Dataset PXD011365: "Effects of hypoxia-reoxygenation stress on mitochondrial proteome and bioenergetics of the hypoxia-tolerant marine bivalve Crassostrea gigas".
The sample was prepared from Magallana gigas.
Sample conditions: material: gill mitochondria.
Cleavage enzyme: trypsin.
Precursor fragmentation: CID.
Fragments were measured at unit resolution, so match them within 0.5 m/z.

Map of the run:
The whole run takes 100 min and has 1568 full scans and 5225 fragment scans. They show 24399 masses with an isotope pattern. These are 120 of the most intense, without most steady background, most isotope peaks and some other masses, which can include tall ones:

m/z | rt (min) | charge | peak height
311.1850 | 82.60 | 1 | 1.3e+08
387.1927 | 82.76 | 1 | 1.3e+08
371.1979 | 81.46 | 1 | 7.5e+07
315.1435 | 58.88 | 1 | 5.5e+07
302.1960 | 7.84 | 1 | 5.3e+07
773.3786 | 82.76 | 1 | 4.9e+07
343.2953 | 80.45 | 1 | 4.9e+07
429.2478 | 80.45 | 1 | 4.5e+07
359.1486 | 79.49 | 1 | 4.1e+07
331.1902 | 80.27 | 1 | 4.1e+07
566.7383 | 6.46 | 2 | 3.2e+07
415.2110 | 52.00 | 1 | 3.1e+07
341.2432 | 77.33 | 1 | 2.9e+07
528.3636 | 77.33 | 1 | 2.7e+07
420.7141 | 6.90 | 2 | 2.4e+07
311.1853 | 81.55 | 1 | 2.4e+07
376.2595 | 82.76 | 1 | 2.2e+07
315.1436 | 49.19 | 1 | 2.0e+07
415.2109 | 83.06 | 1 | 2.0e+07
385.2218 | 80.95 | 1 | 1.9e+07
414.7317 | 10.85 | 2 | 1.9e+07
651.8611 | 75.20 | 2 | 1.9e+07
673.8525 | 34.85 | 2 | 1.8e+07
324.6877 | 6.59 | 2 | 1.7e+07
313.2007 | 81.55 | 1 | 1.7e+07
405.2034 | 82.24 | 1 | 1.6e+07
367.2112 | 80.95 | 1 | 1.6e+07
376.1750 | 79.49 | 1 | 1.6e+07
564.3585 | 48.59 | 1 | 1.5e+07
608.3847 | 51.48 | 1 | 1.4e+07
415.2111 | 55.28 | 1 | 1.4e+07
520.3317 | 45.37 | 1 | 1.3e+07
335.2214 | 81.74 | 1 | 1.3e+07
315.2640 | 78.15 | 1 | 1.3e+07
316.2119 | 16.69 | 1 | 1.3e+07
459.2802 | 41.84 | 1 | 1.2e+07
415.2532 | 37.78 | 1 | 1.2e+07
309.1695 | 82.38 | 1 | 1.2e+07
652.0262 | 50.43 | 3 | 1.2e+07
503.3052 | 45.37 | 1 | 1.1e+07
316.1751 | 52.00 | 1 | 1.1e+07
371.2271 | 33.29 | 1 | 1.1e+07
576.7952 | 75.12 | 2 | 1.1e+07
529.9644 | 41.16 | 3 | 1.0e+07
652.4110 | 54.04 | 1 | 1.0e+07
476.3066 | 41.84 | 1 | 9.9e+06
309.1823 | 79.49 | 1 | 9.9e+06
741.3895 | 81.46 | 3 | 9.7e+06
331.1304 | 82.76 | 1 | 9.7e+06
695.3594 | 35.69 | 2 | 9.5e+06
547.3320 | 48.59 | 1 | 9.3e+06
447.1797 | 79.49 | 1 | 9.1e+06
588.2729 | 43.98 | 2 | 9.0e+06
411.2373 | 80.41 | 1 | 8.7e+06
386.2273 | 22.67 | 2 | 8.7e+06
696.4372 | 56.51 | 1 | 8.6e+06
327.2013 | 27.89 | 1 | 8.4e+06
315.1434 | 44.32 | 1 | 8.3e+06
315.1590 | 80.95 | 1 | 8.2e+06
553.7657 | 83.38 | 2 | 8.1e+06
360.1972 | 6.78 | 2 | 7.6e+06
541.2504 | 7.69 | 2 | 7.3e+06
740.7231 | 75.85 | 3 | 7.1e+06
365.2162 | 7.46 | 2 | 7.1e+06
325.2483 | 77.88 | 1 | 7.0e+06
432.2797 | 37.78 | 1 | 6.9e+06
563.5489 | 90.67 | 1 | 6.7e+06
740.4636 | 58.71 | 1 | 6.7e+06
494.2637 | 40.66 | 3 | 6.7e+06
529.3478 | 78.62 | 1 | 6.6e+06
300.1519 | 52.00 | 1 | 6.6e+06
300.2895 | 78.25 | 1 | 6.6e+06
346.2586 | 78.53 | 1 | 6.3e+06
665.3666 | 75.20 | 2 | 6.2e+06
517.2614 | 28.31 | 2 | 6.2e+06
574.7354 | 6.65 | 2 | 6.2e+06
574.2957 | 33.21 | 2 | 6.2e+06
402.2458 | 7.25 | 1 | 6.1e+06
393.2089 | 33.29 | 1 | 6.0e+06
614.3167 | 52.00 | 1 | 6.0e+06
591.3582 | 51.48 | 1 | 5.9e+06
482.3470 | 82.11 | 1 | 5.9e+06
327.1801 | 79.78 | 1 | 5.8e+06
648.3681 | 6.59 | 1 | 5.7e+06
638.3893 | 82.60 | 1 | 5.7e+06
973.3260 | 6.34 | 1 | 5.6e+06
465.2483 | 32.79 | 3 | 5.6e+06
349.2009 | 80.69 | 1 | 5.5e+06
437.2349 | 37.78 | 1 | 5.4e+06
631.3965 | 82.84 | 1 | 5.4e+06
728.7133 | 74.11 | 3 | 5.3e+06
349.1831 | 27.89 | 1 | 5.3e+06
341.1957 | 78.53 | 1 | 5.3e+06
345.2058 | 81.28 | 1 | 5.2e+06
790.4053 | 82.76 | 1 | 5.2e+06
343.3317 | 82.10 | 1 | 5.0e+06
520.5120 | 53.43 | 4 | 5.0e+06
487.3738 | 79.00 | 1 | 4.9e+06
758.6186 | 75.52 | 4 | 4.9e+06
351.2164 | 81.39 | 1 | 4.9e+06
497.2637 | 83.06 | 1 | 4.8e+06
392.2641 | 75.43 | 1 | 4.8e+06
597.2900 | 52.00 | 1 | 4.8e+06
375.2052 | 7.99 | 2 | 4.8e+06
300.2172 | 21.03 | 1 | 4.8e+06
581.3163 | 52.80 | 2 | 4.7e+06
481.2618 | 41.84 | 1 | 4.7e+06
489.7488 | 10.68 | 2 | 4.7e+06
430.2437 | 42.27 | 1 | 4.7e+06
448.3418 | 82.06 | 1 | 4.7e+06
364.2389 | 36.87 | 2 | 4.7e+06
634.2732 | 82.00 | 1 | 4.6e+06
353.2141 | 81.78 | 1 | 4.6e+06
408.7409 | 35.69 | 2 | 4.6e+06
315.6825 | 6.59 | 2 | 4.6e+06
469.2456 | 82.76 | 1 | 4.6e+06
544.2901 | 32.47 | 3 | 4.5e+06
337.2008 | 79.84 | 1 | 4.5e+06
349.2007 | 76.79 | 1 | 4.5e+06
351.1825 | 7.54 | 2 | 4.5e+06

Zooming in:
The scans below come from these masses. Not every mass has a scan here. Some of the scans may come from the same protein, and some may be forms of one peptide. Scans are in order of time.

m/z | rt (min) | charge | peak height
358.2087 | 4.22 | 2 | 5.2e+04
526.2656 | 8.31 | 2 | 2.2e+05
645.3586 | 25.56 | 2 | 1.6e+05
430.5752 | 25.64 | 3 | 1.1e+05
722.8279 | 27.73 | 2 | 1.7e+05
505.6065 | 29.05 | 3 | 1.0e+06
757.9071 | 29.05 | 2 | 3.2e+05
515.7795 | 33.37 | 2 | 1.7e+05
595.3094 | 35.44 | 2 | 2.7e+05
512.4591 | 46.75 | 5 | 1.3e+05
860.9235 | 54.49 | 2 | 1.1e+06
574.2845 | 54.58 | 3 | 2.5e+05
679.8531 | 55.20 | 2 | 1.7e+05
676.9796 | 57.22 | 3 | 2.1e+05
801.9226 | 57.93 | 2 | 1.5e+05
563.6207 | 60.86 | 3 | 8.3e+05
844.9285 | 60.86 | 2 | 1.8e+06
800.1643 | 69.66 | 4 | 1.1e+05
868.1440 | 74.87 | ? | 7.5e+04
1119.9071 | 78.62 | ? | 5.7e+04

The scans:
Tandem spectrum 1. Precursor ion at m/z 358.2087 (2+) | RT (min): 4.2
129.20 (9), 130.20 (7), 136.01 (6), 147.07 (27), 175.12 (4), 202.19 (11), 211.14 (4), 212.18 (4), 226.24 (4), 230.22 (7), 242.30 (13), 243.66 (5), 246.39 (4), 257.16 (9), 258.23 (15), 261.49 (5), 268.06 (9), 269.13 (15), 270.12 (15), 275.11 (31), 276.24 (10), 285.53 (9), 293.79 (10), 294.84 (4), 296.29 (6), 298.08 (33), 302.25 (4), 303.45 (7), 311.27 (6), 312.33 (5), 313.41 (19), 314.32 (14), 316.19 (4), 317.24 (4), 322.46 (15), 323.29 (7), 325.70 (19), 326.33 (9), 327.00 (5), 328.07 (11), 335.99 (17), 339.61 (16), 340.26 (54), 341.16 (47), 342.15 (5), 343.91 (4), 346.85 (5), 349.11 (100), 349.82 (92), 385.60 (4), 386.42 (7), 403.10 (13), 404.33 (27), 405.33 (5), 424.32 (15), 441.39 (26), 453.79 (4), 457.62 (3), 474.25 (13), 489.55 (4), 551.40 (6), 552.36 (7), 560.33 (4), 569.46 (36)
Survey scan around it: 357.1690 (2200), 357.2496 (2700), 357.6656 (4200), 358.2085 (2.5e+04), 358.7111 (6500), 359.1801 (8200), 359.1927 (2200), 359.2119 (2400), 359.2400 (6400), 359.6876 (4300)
Best candidate: LQAQGAK 30%
Source protein: Calcium-binding mitochondrial carrier protein SCaMC-2 (CGI_10017741, K1QR48, Magallana gigas), if the peptide is right
Identified fragments: {"349.11": "precursor-H2O++", "569.46": "b6", "275.11": "y3", "147.07": "y1", "441.39": "b4", "313.41": "b3", "424.32": "b4-NH3", "258.23": "y3-NH3", "242.30": "b2", "474.25": "y5", "403.10": "y4", "202.19": "y4++", "129.20": "y1-H2O", "257.16": "y3-H2O", "552.36": "b6-NH3", "296.29": "b3-NH3", "551.40": "b6-H2O"}

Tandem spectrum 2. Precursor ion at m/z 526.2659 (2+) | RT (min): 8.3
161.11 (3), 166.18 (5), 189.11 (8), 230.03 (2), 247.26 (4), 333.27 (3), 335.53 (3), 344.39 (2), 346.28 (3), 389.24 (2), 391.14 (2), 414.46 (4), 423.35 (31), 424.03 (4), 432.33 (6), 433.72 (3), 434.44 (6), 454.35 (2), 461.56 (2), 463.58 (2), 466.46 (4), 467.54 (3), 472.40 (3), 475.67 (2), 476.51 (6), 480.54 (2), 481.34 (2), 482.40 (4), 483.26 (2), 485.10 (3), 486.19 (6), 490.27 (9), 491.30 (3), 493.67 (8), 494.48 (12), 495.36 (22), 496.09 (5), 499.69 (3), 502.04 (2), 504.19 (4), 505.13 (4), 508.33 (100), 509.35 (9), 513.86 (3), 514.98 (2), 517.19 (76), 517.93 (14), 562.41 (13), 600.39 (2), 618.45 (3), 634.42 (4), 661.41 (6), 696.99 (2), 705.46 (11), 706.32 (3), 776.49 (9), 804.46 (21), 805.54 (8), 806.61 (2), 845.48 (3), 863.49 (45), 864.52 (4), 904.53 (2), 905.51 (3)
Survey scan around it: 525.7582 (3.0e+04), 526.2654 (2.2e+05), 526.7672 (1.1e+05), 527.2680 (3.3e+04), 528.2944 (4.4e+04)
Best candidate: TSSDVQTSVK 99%
Source protein: SCO-spondin (CGI_10022621, K1RAN3, Magallana gigas)
Identified fragments: {"517.19": "precursor-H2O++", "863.49": "y8", "423.35": "y8-H2O++", "562.41": "y5", "776.49": "y7", "490.27": "b5", "189.11": "b2", "661.41": "y6", "434.44": "y4", "864.52": "y8 iso1", "618.45": "b6", "161.11": "a2", "905.51": "b9", "845.48": "y8-H2O", "333.27": "y3", "491.30": "b5 iso1", "391.14": "b4", "600.39": "b6-H2O"}

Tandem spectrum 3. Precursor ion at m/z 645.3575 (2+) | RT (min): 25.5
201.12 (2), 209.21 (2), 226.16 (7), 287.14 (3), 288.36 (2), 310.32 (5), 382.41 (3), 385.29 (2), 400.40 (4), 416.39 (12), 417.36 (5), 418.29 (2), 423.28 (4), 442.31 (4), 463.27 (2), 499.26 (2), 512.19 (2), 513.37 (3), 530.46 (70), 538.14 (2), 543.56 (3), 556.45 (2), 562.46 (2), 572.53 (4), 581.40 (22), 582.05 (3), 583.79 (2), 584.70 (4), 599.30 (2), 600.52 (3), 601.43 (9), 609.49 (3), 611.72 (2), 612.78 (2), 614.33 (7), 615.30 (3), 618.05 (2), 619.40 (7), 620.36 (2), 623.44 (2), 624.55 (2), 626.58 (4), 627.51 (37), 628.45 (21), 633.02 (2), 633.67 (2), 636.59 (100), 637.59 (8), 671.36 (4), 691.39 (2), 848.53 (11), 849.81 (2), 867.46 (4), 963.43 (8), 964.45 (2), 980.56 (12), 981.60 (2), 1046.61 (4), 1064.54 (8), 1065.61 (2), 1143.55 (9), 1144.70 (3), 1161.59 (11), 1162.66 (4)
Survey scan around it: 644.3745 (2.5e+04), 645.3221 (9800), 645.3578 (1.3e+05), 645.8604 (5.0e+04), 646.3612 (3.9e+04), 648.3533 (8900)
Best candidate: KPTDTQPVLYK 99%
Source protein: a variant or close relative of SCO-spondin (CGI_10022621, K1RAN3, Magallana gigas)
Identified fragments: {"636.59": "precursor-H2O++", "581.40": "y10++", "980.56": "b9", "1161.59": "y10", "848.53": "y7", "1143.55": "b10", "601.43": "y5-H2O", "1064.54": "y9", "226.16": "b2", "619.40": "y5", "867.46": "b8", "442.31": "b4", "671.36": "b6", "1046.61": "y9-H2O", "1162.66": "y10 iso1", "423.28": "y3", "209.21": "b2-NH3", "1065.61": "y9 iso1", "981.60": "b9 iso1", "620.36": "y5 iso1"}

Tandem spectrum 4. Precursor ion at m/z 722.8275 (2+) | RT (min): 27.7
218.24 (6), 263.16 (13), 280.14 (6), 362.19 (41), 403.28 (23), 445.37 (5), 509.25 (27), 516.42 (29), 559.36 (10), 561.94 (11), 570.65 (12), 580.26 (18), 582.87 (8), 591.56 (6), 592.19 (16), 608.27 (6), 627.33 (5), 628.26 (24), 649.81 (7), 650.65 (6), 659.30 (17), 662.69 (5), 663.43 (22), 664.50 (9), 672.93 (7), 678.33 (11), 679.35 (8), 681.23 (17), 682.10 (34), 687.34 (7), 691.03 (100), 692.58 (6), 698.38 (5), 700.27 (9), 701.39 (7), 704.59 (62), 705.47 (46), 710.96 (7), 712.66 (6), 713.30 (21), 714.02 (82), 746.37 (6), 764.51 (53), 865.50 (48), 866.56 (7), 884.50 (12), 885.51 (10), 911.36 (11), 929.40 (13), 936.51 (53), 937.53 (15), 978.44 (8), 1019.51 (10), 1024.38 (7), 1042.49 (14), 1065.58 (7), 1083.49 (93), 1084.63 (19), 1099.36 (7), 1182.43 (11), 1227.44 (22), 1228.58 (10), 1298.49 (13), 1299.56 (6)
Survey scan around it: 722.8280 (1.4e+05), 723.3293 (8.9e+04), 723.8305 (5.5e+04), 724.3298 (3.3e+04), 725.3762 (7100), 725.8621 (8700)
Best candidate: MDVM[Dioxidation]ATTM[Oxidation]LGQAK 60%; M[Dioxidation]DVMATTM[Oxidation]LGQAK 25%
Source protein: Multifunctional fusion protein (CGI_10003285, K1RGD1, Magallana gigas)
Identified fragments (top candidate): {"714.02": "precursor-H2O++", "936.51": "y9", "764.51": "y7", "865.50": "y8", "516.42": "y5", "509.25": "b4", "403.28": "y4", "663.43": "y6", "1227.44": "b11", "580.26": "b5", "681.23": "b6", "937.53": "y9 iso1", "1042.49": "b9", "1298.49": "b12", "929.40": "b8", "911.36": "b8-H2O", "1228.58": "b11 iso1", "664.50": "y6 iso1", "866.56": "y8 iso1", "1024.38": "b9-H2O", "1099.36": "b10", "1299.56": "b12 iso1", "218.24": "y2", "746.37": "y7-H2O"}

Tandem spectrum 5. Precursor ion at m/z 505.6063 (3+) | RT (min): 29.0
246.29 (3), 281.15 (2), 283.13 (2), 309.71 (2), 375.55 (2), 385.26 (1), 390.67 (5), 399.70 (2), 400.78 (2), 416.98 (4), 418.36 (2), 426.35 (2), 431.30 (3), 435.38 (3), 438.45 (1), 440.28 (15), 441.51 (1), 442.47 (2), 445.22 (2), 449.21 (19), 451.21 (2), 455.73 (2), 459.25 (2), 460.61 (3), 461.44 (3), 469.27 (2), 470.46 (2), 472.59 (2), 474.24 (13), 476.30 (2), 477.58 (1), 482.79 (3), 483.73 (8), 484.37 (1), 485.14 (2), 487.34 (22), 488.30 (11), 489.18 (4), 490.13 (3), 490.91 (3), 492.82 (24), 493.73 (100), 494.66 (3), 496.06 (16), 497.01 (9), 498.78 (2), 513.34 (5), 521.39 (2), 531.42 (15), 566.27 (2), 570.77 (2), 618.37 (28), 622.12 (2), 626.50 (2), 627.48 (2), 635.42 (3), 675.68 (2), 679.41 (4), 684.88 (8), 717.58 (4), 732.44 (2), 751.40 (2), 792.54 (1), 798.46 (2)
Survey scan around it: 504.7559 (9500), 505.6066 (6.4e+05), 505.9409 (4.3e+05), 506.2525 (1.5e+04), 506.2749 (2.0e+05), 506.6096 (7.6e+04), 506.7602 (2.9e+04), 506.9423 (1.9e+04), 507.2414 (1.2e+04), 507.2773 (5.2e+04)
Best candidate: KDPTAPSTVSGVEVK 99%
Source protein: Uncharacterized protein (A0A8W8NR62, Magallana gigas)
Identified fragments: {"618.37": "y6", "492.82": "b10++ or y10-H2O++", "449.21": "b9++", "531.42": "y5", "440.28": "b9-H2O++", "474.24": "y4", "717.58": "y7", "679.41": "b7-H2O", "635.42": "b13++", "246.29": "y2", "798.46": "b8", "309.71": "y6++", "521.39": "b11++"}

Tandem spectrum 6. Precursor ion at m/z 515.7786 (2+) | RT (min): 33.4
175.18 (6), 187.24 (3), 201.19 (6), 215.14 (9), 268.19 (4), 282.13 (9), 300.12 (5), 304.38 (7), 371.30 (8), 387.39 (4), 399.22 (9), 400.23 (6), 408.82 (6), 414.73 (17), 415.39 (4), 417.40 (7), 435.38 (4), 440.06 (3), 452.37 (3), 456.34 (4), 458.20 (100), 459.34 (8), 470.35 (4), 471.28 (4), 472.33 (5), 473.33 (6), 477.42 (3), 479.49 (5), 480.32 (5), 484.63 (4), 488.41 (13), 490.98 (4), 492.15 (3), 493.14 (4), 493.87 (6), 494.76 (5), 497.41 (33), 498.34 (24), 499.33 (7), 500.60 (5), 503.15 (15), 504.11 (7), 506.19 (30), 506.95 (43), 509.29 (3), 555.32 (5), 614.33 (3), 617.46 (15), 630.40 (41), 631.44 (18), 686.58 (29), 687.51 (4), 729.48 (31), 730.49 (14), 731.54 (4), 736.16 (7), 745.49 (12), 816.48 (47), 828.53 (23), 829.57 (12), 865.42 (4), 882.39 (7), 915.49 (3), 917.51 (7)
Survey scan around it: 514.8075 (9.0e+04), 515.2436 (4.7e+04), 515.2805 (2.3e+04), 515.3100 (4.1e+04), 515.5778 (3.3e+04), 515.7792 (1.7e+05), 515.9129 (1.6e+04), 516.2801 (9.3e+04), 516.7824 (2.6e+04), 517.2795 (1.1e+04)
Best candidate: ITAQEALER 99%
Source protein: Peroxisomal 3,2-trans-enoyl-CoA isomerase (CGI_10011875, K1R6C2, Magallana gigas)
Identified fragments: {"816.48": "y7", "506.95": "precursor-H2O++", "828.53": "a8", "617.46": "y5", "488.41": "y4", "745.49": "y6", "399.22": "y3-H2O", "215.14": "b2", "304.38": "y2", "917.51": "y8", "417.40": "y3", "175.18": "y1", "268.19": "b3-H2O", "471.28": "y4-NH3", "470.35": "y4-H2O", "187.24": "a2", "614.33": "b6"}

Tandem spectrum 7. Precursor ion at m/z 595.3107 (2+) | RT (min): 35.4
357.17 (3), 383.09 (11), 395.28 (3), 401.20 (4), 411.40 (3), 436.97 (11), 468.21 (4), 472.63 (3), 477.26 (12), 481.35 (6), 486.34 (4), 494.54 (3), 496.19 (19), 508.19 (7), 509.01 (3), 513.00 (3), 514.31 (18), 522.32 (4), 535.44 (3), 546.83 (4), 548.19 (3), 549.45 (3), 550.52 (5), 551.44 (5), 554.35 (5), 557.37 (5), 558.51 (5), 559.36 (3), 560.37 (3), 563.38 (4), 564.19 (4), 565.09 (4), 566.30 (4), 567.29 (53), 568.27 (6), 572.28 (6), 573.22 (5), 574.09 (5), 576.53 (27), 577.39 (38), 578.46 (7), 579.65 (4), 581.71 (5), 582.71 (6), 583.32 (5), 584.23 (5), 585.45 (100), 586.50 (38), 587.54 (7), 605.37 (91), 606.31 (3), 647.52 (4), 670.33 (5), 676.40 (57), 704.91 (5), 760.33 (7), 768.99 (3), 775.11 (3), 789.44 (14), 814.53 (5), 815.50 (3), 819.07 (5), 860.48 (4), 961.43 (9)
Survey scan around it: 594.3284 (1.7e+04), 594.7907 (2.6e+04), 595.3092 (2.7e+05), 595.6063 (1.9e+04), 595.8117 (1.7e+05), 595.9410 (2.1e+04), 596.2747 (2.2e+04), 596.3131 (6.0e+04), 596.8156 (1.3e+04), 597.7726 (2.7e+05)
Best candidate: EVTALAPPTM[Dioxidation]K 85%
Source protein: Actin (O17320, Magallana gigas)
Identified fragments: {"585.45": "b6", "605.37": "y5", "676.40": "y6", "567.29": "b6-H2O", "496.19": "b5-H2O", "514.31": "b5", "789.44": "y7", "383.09": "b4-H2O", "961.43": "y9", "508.19": "y4", "568.27": "b6-H2O iso1", "860.48": "y8", "401.20": "b4", "606.31": "y5 iso1", "509.01": "y4 iso1"}

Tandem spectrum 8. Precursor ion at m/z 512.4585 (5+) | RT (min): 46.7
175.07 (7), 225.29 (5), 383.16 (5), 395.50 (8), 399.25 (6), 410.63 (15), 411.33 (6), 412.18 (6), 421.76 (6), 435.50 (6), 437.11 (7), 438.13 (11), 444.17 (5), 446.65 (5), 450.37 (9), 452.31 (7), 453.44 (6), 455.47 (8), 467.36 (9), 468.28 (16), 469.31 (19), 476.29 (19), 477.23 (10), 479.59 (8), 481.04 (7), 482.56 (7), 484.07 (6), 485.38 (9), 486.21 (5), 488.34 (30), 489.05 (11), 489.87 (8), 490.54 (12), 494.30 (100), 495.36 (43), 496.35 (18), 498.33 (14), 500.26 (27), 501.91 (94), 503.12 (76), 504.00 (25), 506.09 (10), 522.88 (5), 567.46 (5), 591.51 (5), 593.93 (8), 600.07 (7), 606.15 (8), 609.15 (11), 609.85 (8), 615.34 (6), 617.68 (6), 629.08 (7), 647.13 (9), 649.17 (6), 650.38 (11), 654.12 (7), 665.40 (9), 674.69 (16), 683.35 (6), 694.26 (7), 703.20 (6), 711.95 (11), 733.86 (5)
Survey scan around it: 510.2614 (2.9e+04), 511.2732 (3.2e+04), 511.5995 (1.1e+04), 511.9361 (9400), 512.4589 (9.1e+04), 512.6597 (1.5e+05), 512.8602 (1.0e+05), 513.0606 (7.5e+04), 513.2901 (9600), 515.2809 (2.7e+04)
Best candidate: unidentified

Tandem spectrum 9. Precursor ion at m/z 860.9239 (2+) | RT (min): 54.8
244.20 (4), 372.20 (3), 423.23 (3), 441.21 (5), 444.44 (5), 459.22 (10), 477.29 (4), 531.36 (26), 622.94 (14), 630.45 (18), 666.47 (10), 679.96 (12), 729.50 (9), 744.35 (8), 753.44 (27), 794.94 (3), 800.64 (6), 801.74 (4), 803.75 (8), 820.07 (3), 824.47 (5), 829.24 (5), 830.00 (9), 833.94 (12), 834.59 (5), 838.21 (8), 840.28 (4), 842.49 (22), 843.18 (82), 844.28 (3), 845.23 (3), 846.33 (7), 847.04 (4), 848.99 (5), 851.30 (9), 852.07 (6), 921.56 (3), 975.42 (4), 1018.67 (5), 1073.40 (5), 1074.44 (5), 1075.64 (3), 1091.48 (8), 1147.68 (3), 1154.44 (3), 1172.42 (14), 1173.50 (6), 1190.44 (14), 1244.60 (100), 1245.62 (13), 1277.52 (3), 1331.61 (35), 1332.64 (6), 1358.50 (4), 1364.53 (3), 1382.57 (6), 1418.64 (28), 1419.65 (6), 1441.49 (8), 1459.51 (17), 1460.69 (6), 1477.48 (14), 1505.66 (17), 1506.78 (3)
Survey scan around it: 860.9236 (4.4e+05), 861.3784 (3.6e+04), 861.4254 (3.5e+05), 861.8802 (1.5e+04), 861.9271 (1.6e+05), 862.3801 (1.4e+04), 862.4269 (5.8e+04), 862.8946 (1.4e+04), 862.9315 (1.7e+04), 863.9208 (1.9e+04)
Best candidate: NTSSSPEW[Dioxidation]AVVSSLPK 90%
Source protein: Cytochrome c oxidase subunit 1 (COX1, A0A0G2R554, Magallana gigas)
Identified fragments: {"1244.60": "y11", "1331.61": "y12", "1418.64": "y13", "753.44": "y14++", "531.36": "y5", "630.45": "y6", "1505.66": "y14", "1459.51": "b14-H2O", "1172.42": "b11-H2O", "1477.48": "b14", "622.94": "y11++", "1190.44": "b11", "1245.62": "y11 iso1", "666.47": "y12++", "459.22": "b5-H2O", "729.50": "y7", "744.35": "y14-H2O++", "803.75": "y15++", "1091.48": "b10", "1419.65": "y13 iso1", "1332.64": "y12 iso1", "1074.44": "b10-NH3", "1073.40": "b10-H2O", "244.20": "y2", "975.42": "b9-NH3", "1506.78": "y14 iso1", "1147.68": "y10", "1277.52": "b12", "1075.64": "b10-NH3 iso1", "1364.53": "b13", "372.20": "b4-H2O"}

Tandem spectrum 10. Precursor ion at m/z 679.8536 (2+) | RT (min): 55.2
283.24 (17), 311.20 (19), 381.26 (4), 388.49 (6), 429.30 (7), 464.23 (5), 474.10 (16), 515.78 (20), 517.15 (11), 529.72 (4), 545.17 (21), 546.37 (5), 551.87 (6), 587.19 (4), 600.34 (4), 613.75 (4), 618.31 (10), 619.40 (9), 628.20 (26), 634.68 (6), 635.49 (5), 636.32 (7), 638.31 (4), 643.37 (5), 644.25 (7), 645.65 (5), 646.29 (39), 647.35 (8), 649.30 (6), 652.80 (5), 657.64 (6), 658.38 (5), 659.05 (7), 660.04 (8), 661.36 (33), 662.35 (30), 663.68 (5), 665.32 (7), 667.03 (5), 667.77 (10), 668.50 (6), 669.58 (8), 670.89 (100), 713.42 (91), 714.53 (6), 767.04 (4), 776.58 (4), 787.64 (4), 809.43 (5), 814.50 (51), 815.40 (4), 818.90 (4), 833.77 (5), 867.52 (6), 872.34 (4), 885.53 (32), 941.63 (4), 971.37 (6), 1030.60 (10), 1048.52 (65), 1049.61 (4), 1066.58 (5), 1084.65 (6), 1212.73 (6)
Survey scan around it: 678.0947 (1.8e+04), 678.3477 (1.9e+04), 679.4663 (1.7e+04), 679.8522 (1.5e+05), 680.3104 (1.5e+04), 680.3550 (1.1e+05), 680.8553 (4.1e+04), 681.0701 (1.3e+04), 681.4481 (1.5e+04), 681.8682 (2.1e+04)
Best candidate: FYYATPDIIQK 99%
Source protein: Multifunctional fusion protein (CGI_10003285, K1RGD1, Magallana gigas)
Identified fragments: {"670.89": "precursor-H2O++", "713.42": "y6", "1048.52": "y9", "814.50": "y7", "646.29": "b5", "885.53": "y8", "628.20": "b5-H2O", "545.17": "b4", "515.78": "y9-H2O++", "311.20": "b2", "283.24": "a2", "474.10": "b3", "517.15": "a4", "618.31": "a5", "1030.60": "y9-H2O", "647.35": "b5 iso1", "1084.65": "b9", "1212.73": "b10", "714.53": "y6 iso1", "971.37": "b8", "867.52": "y8-H2O", "546.37": "b4 iso1", "1066.58": "b9-H2O", "1049.61": "y9 iso1", "815.40": "y7 iso1"}

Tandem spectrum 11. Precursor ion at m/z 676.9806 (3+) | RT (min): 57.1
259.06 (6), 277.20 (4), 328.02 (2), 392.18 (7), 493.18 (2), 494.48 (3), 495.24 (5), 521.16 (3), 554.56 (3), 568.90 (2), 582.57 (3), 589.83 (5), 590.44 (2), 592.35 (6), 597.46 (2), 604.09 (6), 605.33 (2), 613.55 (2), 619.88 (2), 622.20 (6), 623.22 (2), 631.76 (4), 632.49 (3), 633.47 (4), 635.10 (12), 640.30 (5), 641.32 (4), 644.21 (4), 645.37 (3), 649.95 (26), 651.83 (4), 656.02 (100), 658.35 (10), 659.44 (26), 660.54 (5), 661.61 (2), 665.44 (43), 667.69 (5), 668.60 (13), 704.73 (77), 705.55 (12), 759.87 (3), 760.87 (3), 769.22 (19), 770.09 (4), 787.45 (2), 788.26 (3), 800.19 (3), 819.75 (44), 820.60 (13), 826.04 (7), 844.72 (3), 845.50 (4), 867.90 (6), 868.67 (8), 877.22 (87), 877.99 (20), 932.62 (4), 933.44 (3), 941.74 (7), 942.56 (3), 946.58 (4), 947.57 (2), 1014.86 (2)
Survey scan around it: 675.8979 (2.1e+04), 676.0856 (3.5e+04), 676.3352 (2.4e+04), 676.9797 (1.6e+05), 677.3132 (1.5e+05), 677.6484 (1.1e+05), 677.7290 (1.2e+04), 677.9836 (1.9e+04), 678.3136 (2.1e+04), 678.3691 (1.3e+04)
Best candidate: M[Oxidation]EDTEPFSEELLAAM[Oxidation]KR 99%
Source protein: Guanine nucleotide-binding protein G(O) subunit alpha (CGI_10014759, K1R2S6, Magallana gigas)
Identified fragments: {"656.02": "y11++", "877.22": "y15++", "704.73": "y12++", "819.75": "y14++", "769.22": "y13++", "392.18": "b3", "259.06": "b2-H2O", "622.20": "b5", "592.35": "y5", "277.20": "b2", "623.22": "b5 iso1", "493.18": "b4"}

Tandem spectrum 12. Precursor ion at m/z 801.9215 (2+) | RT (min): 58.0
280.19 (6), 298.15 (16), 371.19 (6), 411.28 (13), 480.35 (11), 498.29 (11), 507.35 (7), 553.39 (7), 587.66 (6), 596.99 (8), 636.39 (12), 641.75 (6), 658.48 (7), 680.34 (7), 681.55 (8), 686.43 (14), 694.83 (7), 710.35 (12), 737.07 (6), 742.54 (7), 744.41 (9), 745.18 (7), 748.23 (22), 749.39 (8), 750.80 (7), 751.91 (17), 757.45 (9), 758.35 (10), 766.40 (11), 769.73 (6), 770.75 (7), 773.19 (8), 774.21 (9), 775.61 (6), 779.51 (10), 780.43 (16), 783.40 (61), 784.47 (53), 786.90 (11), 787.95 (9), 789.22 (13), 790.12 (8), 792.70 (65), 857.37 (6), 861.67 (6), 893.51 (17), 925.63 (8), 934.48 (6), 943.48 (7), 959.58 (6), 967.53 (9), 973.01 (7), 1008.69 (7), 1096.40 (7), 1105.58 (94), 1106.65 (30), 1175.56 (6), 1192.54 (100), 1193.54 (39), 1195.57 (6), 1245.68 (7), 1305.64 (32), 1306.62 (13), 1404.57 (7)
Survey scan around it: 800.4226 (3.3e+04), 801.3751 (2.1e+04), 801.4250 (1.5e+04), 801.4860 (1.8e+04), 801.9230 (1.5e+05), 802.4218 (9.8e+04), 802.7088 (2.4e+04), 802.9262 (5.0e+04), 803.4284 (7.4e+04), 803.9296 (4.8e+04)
Best candidate: TPVLSPDGTVEVNFK 75%; TPVISPDGTVEVNFK 25%
Source protein: SCO-spondin (CGI_10022621, K1RAN3, Magallana gigas)
Identified fragments (top candidate): {"1192.54": "y11", "1105.58": "y10", "792.70": "precursor-H2O++", "1193.54": "y11 iso1", "1305.64": "y12", "1106.65": "y10 iso1", "893.51": "y8", "298.15": "b3", "411.28": "b4", "1306.62": "y12 iso1", "636.39": "y5", "710.35": "b7", "498.29": "b5", "480.35": "b5-H2O", "967.53": "b10", "596.99": "y11++", "507.35": "y4", "553.39": "y10++", "1195.57": "b12", "1175.56": "y11-NH3", "280.19": "b3-H2O"}

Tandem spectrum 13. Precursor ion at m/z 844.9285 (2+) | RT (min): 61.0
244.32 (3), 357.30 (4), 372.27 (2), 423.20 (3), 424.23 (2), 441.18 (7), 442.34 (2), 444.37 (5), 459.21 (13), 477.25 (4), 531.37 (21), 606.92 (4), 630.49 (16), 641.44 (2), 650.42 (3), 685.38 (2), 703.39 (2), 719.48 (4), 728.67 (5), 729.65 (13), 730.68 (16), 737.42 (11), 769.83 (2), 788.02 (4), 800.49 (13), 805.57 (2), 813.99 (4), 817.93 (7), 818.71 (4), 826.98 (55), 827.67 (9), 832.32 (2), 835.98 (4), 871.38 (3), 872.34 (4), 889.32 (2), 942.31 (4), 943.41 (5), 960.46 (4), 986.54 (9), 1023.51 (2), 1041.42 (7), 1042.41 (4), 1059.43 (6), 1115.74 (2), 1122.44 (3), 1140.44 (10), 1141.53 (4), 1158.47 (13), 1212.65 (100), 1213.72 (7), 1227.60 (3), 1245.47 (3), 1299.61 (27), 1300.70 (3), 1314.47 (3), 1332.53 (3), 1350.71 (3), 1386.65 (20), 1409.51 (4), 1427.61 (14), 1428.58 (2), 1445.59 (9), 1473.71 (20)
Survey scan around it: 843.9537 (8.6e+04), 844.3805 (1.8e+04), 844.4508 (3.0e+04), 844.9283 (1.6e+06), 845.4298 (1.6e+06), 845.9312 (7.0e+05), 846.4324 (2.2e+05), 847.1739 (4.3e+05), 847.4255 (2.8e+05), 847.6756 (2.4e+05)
Compared with scan 9, this peptide measures about 31.99 Da lighter. Recurring here: scan 9's y5 and y6. Shifted by that mass: that scan's b10 to 1059.43, b11 to 1158.47, b12 to 1245.47, b13 to 1332.53, b14 to 1445.59.
Best candidate: NTSSSPEWAVVSSLPK 99%
Source protein: Cytochrome c oxidase subunit 1 (COX1, A0A0G2R554, Magallana gigas)
Identified fragments: {"1212.65": "y11", "1299.61": "y12", "531.37": "y5", "1473.71": "y14", "1386.65": "y13", "630.49": "y6", "1427.61": "b14-H2O", "1158.47": "b11", "459.21": "b5-H2O", "800.49": "y8", "737.42": "y14++", "1140.44": "b11-H2O", "1445.59": "b14", "986.54": "y9", "1213.72": "y11 iso1", "1041.42": "b10-H2O", "1059.43": "b10", "444.37": "y4", "943.41": "b9-NH3", "477.25": "b5", "788.02": "y15++", "357.30": "y3", "960.46": "b9", "872.34": "b8-NH3", "835.98": "precursor-H2O++", "606.92": "y11++", "942.31": "b9-H2O", "1227.60": "b12-H2O", "871.38": "b8-H2O", "1245.47": "b12", "1314.47": "b13-H2O", "650.42": "y12++", "1300.70": "y12 iso1", "1332.53": "b13", "889.32": "b8", "372.27": "b4-H2O", "703.39": "b7"}

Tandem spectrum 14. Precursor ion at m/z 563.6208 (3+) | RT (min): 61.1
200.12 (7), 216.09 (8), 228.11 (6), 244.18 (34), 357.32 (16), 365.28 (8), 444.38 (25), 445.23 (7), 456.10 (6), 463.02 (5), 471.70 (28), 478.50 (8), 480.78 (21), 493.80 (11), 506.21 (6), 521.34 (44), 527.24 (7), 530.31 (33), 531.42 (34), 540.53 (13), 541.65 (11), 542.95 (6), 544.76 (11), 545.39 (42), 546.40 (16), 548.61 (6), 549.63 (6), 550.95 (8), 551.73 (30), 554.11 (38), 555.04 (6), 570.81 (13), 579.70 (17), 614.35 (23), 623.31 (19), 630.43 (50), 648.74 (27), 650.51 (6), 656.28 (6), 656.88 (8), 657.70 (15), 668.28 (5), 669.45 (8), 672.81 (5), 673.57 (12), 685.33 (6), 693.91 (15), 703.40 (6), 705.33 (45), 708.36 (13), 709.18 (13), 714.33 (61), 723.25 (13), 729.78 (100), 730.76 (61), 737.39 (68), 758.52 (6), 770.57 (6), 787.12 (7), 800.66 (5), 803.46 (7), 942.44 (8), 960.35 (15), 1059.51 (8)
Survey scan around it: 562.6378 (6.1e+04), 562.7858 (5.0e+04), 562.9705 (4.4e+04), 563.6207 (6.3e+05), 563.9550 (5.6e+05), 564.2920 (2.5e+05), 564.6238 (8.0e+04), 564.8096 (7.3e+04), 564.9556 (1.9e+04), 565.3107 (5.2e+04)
The same neutral mass as scan 13, at another charge and at about the same time. Shared peaks include that scan's b10, y3, y4, y5, y6, y8, y12++ and y14++.
Best candidate: NTSSSPEWAVVSSLPK 99%
Source protein: Cytochrome c oxidase subunit 1 (COX1, A0A0G2R554, Magallana gigas)
Identified fragments: {"737.39": "y14++", "714.33": "b14-H2O++", "630.43": "y6", "521.34": "b10-H2O++", "244.18": "y2", "531.42": "y5", "530.31": "b10++", "471.70": "b9-H2O++", "444.38": "y4", "614.35": "b12-H2O++", "480.78": "b9++", "623.31": "b12++", "579.70": "b11++", "357.32": "y3", "693.91": "y13++", "960.35": "b9", "570.81": "b11-H2O++", "493.80": "y9++", "942.44": "b9-H2O", "216.09": "b2", "365.28": "y7++", "1059.51": "b10", "703.40": "b7", "650.51": "y12++", "800.66": "y8"}

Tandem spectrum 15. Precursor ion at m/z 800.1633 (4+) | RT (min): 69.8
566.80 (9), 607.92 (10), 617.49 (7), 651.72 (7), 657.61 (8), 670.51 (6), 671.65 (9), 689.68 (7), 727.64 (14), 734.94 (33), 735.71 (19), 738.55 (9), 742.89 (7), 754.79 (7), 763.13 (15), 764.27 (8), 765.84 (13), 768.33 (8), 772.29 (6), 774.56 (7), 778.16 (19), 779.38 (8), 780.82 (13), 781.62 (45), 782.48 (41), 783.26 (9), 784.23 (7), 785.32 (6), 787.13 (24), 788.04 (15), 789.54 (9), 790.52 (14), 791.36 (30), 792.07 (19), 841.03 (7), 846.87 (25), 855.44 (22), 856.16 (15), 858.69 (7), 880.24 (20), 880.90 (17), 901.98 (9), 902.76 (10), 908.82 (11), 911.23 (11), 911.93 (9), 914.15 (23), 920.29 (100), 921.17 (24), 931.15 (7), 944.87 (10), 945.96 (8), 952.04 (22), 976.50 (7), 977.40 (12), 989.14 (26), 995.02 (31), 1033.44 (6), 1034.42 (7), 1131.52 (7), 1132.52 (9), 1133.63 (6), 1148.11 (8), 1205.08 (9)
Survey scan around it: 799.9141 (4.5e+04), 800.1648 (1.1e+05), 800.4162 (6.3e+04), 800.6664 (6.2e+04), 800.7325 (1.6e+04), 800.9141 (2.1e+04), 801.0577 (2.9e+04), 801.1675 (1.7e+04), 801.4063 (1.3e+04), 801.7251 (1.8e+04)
Best candidate: not identified

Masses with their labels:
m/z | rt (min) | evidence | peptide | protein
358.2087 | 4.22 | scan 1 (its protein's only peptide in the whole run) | LQAQGAK (only a guess) | Calcium-binding mitochondrial carrier protein SCaMC-2 (K1QR48), if the peptide is right (rests on one peptide)
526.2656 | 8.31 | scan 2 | TSSDVQTSVK | SCO-spondin (K1RAN3)
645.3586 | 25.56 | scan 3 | KPTDTQPVLYK | a variant or close relative of SCO-spondin (K1RAN3)
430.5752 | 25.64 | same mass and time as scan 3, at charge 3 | KPTDTQPVLYK | a variant or close relative of SCO-spondin (K1RAN3)
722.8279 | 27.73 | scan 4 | MDVM[Dioxidation]ATTM[Oxidation]LGQAK (site uncertain) | Multifunctional fusion protein (K1RGD1)
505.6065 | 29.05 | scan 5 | KDPTAPSTVSGVEVK | Uncharacterized protein (A0A8W8NR62)
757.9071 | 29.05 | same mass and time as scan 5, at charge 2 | KDPTAPSTVSGVEVK | Uncharacterized protein (A0A8W8NR62)
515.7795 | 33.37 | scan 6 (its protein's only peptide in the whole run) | ITAQEALER | Peroxisomal 3,2-trans-enoyl-CoA isomerase (K1R6C2) (rests on one peptide)
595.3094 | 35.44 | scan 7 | EVTALAPPTM[Dioxidation]K | Actin (O17320)
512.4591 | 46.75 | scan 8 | unknown | -
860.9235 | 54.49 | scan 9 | NTSSSPEW[Dioxidation]AVVSSLPK | COX1
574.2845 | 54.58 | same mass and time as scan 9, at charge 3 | NTSSSPEW[Dioxidation]AVVSSLPK | COX1
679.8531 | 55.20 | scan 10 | FYYATPDIIQK | Multifunctional fusion protein (K1RGD1)
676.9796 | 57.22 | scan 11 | M[Oxidation]EDTEPFSEELLAAM[Oxidation]KR | Guanine nucleotide-binding protein G(O) subunit alpha (K1R2S6)
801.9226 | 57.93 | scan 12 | TPVLSPDGTVEVNFK (I or L uncertain) | SCO-spondin (K1RAN3)
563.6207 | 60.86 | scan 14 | NTSSSPEWAVVSSLPK | COX1
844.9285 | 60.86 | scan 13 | NTSSSPEWAVVSSLPK | COX1
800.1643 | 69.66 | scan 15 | unknown | -
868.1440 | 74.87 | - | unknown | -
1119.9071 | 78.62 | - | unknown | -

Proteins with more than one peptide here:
- Scans 2, 3 and 12: 3 peptides of SCO-spondin (CGI_10022621, K1RAN3, Magallana gigas) or of its close relatives.
- Scans 4 and 10: 2 peptides of Multifunctional fusion protein (CGI_10003285, K1RGD1, Magallana gigas). These scans cover residues 99-109 and 146-158 of its 568 residues.